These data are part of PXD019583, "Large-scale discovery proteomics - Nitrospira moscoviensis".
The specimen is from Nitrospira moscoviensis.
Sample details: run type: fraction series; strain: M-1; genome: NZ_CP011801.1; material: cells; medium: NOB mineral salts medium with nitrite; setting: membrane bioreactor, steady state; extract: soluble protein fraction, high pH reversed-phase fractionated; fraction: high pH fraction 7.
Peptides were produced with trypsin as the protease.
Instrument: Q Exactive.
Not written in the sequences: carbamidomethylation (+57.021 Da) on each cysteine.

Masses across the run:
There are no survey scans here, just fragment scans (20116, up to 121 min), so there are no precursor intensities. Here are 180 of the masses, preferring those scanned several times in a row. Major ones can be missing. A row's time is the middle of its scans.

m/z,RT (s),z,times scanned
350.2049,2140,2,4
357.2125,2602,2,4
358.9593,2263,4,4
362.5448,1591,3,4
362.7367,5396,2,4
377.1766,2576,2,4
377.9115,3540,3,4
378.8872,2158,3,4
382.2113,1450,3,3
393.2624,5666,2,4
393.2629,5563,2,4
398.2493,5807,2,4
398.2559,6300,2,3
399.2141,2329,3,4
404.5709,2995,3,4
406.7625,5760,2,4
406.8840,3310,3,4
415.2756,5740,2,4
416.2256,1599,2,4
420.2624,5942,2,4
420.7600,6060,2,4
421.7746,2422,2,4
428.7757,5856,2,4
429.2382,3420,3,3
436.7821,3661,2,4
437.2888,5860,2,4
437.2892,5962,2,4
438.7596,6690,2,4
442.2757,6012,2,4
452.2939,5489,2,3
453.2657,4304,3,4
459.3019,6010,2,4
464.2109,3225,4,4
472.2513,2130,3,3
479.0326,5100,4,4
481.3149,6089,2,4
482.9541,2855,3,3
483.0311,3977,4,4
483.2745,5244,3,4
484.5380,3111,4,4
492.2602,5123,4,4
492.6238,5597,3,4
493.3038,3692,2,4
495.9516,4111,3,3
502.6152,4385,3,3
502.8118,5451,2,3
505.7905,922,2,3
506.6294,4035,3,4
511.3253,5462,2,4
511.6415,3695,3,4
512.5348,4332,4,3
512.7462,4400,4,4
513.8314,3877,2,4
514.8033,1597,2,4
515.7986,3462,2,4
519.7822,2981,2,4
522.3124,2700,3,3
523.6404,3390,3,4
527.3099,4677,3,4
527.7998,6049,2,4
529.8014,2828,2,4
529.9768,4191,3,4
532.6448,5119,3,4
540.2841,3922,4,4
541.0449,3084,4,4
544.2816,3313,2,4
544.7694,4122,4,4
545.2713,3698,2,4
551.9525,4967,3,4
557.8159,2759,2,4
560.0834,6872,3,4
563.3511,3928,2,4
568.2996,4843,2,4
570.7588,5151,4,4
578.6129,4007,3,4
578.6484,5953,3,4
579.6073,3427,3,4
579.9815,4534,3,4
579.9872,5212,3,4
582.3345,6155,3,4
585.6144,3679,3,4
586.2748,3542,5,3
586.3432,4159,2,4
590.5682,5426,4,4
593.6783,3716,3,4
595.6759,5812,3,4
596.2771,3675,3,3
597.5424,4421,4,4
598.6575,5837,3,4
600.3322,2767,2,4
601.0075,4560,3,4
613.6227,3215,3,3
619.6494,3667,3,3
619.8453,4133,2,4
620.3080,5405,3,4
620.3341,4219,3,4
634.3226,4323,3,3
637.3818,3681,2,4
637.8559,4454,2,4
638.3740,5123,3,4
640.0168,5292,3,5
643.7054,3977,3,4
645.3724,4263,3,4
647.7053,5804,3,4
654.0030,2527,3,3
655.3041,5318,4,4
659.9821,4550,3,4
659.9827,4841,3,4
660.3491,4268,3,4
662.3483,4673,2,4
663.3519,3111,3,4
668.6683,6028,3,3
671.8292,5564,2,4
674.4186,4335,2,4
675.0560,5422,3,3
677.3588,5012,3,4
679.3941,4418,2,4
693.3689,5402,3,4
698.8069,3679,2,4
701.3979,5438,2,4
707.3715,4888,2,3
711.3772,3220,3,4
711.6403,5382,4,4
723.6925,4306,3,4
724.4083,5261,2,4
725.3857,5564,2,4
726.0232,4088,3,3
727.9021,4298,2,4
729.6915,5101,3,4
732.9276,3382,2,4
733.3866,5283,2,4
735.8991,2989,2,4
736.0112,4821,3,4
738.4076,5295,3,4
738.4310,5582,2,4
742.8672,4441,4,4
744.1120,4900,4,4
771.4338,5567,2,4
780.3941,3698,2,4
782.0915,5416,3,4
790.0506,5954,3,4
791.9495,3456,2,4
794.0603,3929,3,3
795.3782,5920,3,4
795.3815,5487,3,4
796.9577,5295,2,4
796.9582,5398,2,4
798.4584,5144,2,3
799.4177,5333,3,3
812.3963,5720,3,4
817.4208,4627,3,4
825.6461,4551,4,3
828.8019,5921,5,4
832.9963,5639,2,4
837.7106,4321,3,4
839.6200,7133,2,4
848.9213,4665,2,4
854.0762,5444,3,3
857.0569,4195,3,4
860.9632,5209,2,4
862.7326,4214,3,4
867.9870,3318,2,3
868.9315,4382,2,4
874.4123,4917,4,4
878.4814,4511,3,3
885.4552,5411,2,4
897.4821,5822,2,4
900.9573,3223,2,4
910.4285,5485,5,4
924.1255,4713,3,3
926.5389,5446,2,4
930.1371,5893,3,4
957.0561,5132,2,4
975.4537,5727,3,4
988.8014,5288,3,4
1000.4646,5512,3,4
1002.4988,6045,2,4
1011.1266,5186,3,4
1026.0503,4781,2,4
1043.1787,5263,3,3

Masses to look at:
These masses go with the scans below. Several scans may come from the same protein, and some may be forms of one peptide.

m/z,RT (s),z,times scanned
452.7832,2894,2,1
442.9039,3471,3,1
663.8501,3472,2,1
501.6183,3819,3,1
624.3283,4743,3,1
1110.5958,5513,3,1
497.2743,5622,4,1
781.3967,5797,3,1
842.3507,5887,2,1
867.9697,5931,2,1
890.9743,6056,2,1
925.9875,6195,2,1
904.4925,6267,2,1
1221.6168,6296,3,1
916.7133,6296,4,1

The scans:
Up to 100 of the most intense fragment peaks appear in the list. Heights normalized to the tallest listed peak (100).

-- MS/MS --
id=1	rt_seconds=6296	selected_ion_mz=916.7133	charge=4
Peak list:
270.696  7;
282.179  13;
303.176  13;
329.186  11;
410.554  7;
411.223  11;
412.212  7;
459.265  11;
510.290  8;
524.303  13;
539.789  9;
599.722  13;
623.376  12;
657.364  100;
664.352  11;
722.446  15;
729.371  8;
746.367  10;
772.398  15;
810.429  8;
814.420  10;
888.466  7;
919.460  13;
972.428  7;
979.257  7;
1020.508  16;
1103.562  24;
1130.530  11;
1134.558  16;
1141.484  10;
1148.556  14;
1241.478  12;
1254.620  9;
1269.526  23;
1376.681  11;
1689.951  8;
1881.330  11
Matched peaks:
* 303.18 = y3
* 459.27 = y5
* 657.36 = y7
* 329.19 = y7++
* 772.40 = y8
* 919.46 = y9
* 1020.51 = y10
* 1148.56 = y11
* 1376.68 = y13
* 524.30 = b5
* 623.38 = b6
* 722.45 = b7
* 282.18 = internal PLA
* 411.22 = internal PLAE
* 510.29 = internal PLAEV
Shortlist: {"IPLAEVVSGTEFTEADAESVLKDIQTFDPTGVGAR with an M+1 precursor": 0.90}

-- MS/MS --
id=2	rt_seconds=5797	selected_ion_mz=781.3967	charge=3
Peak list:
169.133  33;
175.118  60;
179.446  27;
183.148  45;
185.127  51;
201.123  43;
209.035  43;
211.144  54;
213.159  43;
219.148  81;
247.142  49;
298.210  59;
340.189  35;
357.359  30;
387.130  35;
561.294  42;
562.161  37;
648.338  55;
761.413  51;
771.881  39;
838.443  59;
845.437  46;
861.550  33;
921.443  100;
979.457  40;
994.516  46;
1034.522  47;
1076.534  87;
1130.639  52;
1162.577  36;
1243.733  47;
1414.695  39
Matched peaks:
* 175.12 = y1
* 561.29 = y5
* 648.34 = y6
* 761.41 = y7
* 921.44 = y8
* 1034.52 = y9
* 1162.58 = y10
* 994.52 = b9
* 1076.53 = y18-H2O++
Shortlist: {"ATSLEEHLLWQLCLSGLSER": 0.90}

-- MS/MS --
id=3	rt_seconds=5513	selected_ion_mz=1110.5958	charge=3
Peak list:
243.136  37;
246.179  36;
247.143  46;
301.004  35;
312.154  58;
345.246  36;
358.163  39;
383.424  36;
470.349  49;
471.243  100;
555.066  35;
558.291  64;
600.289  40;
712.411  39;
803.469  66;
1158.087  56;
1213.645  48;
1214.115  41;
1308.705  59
Matched peaks:
* 246.18 = y2
* 345.25 = y3
* 803.47 = y7
* 1308.71 = y23++
* 471.24 = b4
* 1214.12 = b21++
* 312.15 = internal VPD
* 558.29 = internal PDVFV
Shortlist: {"IIEDLEPKPGRPFTNTQN[Deamidated]YVIVPDVFVVK with an M+1 precursor": 0.30, "IIEDLEPKPGRPFTN[Deamidated]TQNYVIVPDVFVVK with an M+1 precursor": 0.25, "IIEDLEPKPGRPFTNTQ[Deamidated]NYVIVPDVFVVK with an M+1 precursor": 0.05}

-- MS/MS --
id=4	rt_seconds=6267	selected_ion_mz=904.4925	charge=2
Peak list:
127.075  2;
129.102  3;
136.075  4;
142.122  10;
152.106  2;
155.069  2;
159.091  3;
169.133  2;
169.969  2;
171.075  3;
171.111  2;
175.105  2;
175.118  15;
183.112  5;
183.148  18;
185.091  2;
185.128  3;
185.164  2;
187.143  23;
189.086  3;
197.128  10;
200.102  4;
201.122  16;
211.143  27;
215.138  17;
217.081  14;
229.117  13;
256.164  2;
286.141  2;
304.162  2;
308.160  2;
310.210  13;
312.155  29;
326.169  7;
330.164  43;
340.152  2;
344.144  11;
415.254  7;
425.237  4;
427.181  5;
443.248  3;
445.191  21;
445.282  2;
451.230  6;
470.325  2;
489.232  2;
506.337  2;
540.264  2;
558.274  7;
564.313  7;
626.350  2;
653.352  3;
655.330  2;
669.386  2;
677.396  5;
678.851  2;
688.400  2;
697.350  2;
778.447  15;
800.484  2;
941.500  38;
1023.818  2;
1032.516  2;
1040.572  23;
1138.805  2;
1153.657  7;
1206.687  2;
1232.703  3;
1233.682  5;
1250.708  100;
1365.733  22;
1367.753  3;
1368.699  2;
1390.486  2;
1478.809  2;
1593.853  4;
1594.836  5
Matched peaks:
* 175.12 = y1
* 304.16 = y2
* 451.23 = y3
* 564.31 = y4
* 677.40 = y5
* 778.45 = y6
* 941.50 = y7
* 1040.57 = y8
* 1153.66 = y9
* 1250.71 = y10
* 1365.73 = y11
* 1478.81 = y12
* 1593.85 = y13
* 215.14 = b2
* 330.16 = b3
* 443.25 = b4
* 558.27 = b5
* 655.33 = b6
* 1232.70 = y10-H2O
* 1233.68 = y10-NH3
* 197.13 = b2-H2O
* 312.16 = b3-H2O
* 425.24 = b4-H2O
* 540.26 = b5-H2O
* 187.14 = a2
* 415.25 = a4
* 183.15 = internal PL-CO
* 189.09 = internal TD-CO
* 201.12 = internal DL-CO
* 211.14 = internal PL
* 217.08 = internal TD
* 229.12 = internal DL
* 310.21 = internal PLV
* 326.17 = internal LDP
* 344.14 = internal DLD
* 445.19 = internal TDLD
* 136.08 = immonium Y
Shortlist: {"ITDLDPLVYTLLFER": 0.99}

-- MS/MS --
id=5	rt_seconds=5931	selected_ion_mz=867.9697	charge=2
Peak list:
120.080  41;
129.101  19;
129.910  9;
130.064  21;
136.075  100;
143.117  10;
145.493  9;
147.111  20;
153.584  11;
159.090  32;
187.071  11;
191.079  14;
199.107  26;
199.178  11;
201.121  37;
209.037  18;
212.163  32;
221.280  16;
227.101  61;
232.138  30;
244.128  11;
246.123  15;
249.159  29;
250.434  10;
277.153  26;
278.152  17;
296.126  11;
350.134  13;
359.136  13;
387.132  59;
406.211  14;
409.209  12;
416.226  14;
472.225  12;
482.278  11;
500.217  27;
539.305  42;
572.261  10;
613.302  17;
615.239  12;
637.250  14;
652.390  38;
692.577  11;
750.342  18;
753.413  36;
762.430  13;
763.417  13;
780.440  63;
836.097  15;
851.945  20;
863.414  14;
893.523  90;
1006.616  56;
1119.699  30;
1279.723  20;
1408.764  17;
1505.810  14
Matched peaks:
* 232.14 = y2
* 482.28 = y4
* 539.31 = y5
* 652.39 = y6
* 780.44 = y7
* 893.52 = y8
* 1006.62 = y9
* 1119.70 = y10
* 1279.72 = y11
* 1408.76 = y12
* 1505.81 = y13
* 753.41 = y13++
* 615.24 = b5
* 763.42 = y7-NH3
* 201.12 = a2
* 387.13 = internal PEC
* 500.22 = internal LPEC
* 613.30 = internal PECLL
Shortlist: {"DLPECLLLQLGHLGR with an M+1 precursor": 0.99}

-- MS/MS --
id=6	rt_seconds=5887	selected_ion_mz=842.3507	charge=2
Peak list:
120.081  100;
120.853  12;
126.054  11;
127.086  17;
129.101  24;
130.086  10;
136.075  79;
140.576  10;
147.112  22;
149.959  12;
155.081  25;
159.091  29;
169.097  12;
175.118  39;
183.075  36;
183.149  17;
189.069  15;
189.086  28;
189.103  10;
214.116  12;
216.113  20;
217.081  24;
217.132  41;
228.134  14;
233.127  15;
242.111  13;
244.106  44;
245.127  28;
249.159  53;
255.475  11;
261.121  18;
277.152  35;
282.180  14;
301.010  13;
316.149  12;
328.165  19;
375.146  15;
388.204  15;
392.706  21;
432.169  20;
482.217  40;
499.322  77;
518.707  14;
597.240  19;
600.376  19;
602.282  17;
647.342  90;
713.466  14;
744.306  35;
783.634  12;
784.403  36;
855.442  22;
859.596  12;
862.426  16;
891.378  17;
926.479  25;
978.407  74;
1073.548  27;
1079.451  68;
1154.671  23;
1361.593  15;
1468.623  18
Matched peaks:
* 175.12 = y1
* 482.22 = y3
* 597.24 = y4
* 744.31 = y5
* 891.38 = y6
* 978.41 = y7
* 1079.45 = y8
* 217.08 = b2
* 189.09 = a2
* 242.11 = internal SGP
* 120.08 = immonium F
Shortlist: {"SESGPFTSFFDFCR": 0.90}
Looks chimeric with: GWMGVAIQEITPALAK [z=2] - y1 147.11, b2 244.11, b3 375.15, b4 432.17, y5 499.32, y11 1154.67

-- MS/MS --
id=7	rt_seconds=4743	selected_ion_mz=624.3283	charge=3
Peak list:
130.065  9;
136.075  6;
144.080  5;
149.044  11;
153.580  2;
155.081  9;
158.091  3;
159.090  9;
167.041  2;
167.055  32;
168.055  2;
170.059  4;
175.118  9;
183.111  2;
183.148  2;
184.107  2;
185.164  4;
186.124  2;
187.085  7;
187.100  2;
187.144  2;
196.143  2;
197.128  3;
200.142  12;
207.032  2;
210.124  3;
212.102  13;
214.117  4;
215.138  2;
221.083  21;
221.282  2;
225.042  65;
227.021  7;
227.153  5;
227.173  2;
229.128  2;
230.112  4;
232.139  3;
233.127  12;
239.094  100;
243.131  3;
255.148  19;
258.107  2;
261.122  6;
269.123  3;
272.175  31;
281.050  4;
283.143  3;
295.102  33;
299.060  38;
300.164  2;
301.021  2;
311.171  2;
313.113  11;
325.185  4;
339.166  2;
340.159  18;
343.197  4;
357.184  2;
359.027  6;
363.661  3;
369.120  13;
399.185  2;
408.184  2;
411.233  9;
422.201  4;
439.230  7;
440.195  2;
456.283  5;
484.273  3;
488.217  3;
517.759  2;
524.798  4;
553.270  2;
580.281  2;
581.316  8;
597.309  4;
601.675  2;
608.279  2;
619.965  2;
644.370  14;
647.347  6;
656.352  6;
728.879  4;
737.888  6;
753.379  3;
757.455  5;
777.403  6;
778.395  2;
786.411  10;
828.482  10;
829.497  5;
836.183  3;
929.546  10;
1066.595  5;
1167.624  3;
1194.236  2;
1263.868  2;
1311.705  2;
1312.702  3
Matched peaks:
* 175.12 = y1
* 232.14 = y2
* 644.37 = y6
* 757.46 = y7
* 828.48 = y8
* 929.55 = y9
* 1066.60 = y10
* 1311.71 = y13
* 656.35 = y13++
* 737.89 = y14++
* 786.41 = y15++
* 158.09 = y1-NH3
* 524.80 = y10-H2O++
* 647.35 = y13-H2O++
* 728.88 = y14-H2O++
* 777.40 = y15-H2O++
* 272.18 = a2
* 136.08 = immonium Y
* 159.09 = immonium W
* 1312.70 = y13 iso1
Shortlist: {"WLPYSGTHTAIGELIGR": 0.99}

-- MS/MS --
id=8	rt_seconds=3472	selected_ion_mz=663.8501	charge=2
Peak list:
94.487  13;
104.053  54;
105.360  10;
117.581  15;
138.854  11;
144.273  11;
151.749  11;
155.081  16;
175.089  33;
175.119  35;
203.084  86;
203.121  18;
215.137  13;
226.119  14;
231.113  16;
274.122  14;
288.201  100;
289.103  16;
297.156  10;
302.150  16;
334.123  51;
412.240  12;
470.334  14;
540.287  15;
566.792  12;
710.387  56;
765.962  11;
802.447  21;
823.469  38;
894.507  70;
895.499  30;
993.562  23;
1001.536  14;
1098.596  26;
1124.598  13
Matched peaks:
* 175.12 = y1
* 288.20 = y2
* 540.29 = y4
* 710.39 = y6
* 823.47 = y7
* 412.24 = y7++
* 894.51 = y8
* 993.56 = y9
* 1124.60 = y10
* 203.08 = b2
* 334.12 = b3
* 175.09 = a2
* 203.12 = internal MV-CO
* 231.11 = internal MV
* 302.15 = internal AMV
* 104.05 = immonium M
Shortlist: {"MAMVALGIHDIR": 0.99}

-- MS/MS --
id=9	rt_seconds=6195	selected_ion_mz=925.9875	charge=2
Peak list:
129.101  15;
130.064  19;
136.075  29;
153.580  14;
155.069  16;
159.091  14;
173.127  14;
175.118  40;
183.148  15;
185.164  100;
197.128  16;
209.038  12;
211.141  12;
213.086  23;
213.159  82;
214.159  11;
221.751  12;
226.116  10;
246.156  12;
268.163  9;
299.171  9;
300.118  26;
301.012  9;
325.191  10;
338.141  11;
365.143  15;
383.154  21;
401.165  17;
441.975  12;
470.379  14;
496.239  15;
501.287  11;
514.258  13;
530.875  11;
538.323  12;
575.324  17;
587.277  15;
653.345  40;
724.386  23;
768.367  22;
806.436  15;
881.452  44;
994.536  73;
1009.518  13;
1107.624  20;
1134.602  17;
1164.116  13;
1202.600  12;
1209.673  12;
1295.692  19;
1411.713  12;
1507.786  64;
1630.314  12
Matched peaks:
* 175.12 = y1
* 246.16 = y2
* 653.35 = y5
* 768.37 = y6
* 881.45 = y7
* 994.54 = y8
* 1107.62 = y9
* 1295.69 = y11
* 1507.79 = y13
* 213.16 = b2
* 185.16 = a2
* 213.09 = internal PD
* 300.12 = internal PDS
* 401.17 = internal PDST
* 136.08 = immonium Y
Shortlist: {"VIMPDSTILIDYMLAR": 0.99}

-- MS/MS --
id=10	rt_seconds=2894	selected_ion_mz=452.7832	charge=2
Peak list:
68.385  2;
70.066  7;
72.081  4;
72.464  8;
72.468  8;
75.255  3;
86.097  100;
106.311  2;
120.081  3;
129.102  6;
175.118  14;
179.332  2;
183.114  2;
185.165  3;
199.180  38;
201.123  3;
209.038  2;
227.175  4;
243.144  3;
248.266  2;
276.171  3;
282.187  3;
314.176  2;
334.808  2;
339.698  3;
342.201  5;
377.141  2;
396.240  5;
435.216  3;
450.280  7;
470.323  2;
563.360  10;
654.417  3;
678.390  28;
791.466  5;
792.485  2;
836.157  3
Matched peaks:
* 175.12 = y1
* 450.28 = y3
* 563.36 = y4
* 282.19 = y4++
* 678.39 = y5
* 339.70 = y5++
* 791.47 = y6
* 396.24 = y6++
* 227.18 = b2
* 342.20 = b3
* 199.18 = a2
* 276.17 = internal FK
* 86.10 = immonium L/I
* 120.08 = immonium F
Shortlist: {"LLDIFKR": 0.99}

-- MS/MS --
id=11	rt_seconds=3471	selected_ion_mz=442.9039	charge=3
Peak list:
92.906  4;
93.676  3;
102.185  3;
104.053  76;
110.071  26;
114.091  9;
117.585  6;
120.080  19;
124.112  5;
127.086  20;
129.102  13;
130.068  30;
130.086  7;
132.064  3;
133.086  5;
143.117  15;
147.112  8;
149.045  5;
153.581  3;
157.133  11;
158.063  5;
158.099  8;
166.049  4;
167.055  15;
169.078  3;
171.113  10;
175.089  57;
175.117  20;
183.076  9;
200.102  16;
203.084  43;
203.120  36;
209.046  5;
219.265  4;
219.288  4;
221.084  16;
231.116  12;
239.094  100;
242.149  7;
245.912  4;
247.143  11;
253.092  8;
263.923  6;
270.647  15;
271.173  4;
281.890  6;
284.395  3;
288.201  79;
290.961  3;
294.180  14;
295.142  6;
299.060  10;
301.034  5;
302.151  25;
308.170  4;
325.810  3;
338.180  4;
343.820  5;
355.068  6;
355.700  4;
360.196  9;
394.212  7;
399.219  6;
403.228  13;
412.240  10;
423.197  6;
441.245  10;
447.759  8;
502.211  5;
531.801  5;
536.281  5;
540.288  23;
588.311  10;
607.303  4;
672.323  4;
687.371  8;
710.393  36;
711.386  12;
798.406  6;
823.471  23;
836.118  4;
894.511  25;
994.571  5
Same neutral mass as scan 8, at another charge and at about the same time. The peaks in common include that scan's b2, y1, y2, y4, y6, y7, y7++ and y8.
Matched peaks:
* 175.12 = y1
* 288.20 = y2
* 403.23 = y3
* 540.29 = y4
* 270.65 = y4++
* 710.39 = y6
* 355.70 = y6++
* 823.47 = y7
* 412.24 = y7++
* 894.51 = y8
* 447.76 = y8++
* 203.08 = b2
* 271.17 = y2-NH3
* 175.09 = a2
* 143.12 = internal VA-CO
* 171.11 = internal VA
* 203.12 = internal MV-CO
* 231.12 = internal MV
* 242.15 = internal ALG
* 253.09 = internal HD
* 302.15 = internal AMV
* 308.17 = internal GIH
* 423.20 = internal GIHD
* 104.05 = immonium M
* 110.07 = immonium H
Shortlist: {"MAMVALGIHDIR": 0.98}

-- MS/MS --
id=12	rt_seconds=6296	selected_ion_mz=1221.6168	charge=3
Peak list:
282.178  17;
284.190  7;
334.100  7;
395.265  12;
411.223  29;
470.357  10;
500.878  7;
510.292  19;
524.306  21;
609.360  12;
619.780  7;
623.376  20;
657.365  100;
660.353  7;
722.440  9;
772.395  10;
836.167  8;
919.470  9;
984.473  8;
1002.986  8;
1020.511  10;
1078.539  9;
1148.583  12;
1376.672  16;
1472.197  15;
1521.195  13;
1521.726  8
Matched peaks:
* 657.37 = y7
* 772.40 = y8
* 919.47 = y9
* 1020.51 = y10
* 1148.58 = y11
* 1376.67 = y13
* 395.27 = b4
* 524.31 = b5
* 623.38 = b6
* 722.44 = b7
* 411.22 = internal PLAE
* 510.29 = internal PLAEV
* 609.36 = internal PLAEVV
Shortlist: {"IPLAEVVSGTEFTEADAESVLKDIQTFDPTGVGAR": 0.90}

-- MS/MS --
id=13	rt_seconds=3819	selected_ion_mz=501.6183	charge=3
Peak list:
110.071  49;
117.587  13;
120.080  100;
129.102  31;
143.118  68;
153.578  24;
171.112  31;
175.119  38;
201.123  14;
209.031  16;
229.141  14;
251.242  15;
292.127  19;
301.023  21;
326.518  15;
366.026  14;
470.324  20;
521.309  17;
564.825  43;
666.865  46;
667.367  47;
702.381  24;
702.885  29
Matched peaks:
* 175.12 = y1
* 521.31 = y9++
* 564.83 = y10++
* 666.87 = y12++
* 702.38 = y13++
* 171.11 = b2
* 143.12 = a2
* 201.12 = internal SL
* 292.13 = internal GFS
* 120.08 = immonium F
* 667.37 = y12++ iso1
* 702.89 = y13++ iso1
Shortlist: {"VAGFSLGQADILRR": 0.90}

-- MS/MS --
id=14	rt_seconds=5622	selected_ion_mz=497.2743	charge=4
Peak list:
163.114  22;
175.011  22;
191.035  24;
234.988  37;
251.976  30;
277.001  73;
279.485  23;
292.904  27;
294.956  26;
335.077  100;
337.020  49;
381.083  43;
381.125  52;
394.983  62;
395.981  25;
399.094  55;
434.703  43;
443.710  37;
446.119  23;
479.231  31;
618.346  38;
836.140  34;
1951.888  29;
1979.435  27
Matched peaks:
* 618.35 = y6
* 443.71 = b8++
* 479.23 = b9++
* 434.70 = b8-H2O++
Shortlist: {"DRHAAYATALALLAASIEK with an M+1 precursor": 0.60}

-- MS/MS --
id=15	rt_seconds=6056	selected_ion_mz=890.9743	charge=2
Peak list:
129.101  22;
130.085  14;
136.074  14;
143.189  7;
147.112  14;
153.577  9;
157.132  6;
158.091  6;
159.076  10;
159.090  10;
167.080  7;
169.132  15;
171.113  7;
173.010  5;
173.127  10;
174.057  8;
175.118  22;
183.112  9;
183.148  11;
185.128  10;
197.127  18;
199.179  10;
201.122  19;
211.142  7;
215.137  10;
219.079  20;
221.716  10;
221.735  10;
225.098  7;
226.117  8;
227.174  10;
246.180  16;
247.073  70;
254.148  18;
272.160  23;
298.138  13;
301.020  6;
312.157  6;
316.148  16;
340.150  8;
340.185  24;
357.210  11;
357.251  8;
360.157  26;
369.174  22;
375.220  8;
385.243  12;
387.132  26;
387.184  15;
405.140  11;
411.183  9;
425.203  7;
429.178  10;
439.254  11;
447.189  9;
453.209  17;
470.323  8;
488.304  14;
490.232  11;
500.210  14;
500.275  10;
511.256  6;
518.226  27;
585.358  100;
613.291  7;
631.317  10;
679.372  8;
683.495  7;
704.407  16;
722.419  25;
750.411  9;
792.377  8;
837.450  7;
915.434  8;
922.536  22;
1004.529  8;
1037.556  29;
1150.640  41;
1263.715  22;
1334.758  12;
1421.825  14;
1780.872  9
Matched peaks:
* 147.11 = y1
* 246.18 = y2
* 375.22 = y3
* 488.30 = y4
* 585.36 = y5
* 722.42 = y6
* 922.54 = y8
* 1037.56 = y9
* 1150.64 = y10
* 1263.72 = y11
* 1334.76 = y12
* 247.07 = b2
* 360.16 = b3
* 447.19 = b4
* 518.23 = b5
* 129.10 = y1-H2O
* 130.09 = y1-NH3
* 357.21 = y3-H2O
* 704.41 = y6-H2O
* 429.18 = b4-H2O
* 500.21 = b5-H2O
* 613.29 = b6-H2O
* 219.08 = a2
* 490.23 = a5
* 157.13 = internal AL-CO
* 159.08 = internal SA
* 173.13 = internal IS-CO
* 183.11 = internal IS-H2O
* 183.15 = internal PL-CO
* 185.13 = internal AL
* 199.18 = internal LI-CO
* 201.12 = internal IS
* 211.14 = internal PL
* 227.17 = internal LI
* 254.15 = internal ISA-H2O
* 272.16 = internal ISA
* 298.14 = internal DIS-H2O
* 316.15 = internal DIS
* 340.19 = internal PLE
* 385.24 = internal ISAL
* 387.18 = internal DISA
* 439.25 = internal PLEV
* 453.21 = internal DSLH
Shortlist: {"MDISALIDSLHPLEVK": 0.99}

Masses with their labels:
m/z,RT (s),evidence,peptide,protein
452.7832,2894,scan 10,LLDIFKR,dnaE
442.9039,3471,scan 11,MAMVALGIHDIR,pheS
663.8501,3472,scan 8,MAMVALGIHDIR,pheS
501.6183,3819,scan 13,VAGFSLGQADILRR,dnaE
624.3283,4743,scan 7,WLPYSGTHTAIGELIGR,Putative Adenosylcobinamide amidohydrolase (A0A0K2GBB9)
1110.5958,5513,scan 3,IIEDLEPKPGRPFTNTQN[Deamidated]YVIVPDVFVVK with an M+1 precursor (only a guess),"rpoN, if the peptide is right"
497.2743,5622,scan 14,DRHAAYATALALLAASIEK with an M+1 precursor (uncertain),"purB, if the peptide is right"
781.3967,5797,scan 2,ATSLEEHLLWQLCLSGLSER,rpoN
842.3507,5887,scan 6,SESGPFTSFFDFCR,dnaE
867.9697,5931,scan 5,DLPECLLLQLGHLGR with an M+1 precursor,rpoN
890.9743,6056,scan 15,MDISALIDSLHPLEVK,pheS
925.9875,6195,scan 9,VIMPDSTILIDYMLAR,purB
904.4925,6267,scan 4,ITDLDPLVYTLLFER,dnaE
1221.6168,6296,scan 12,IPLAEVVSGTEFTEADAESVLKDIQTFDPTGVGAR,rpoN
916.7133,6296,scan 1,IPLAEVVSGTEFTEADAESVLKDIQTFDPTGVGAR with an M+1 precursor,rpoN

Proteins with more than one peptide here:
- Scans 1, 2, 5 and 12: 3 peptides of RNA polymerase, sigma-54 (Sigma N) factor (rpoN, A0A0K2G9L8). These scans cover residues 131-150 and 170-219 of its 502 residues. Scan 3 may belong here too.
- Scans 4, 6, 10 and 13: 4 peptides of DNA polymerase III subunit alpha (dnaE, A0A0K2GC83). These scans cover residues 380-394, 691-704, 847-860 and 1095-1101 of its 1153 residues.
- Scans 8, 11 and 15: 2 peptides of Phenylalanine--tRNA ligase alpha subunit (pheS, A0A0K2G826). These scans cover residues 1-16 and 493-504 of its 521 residues.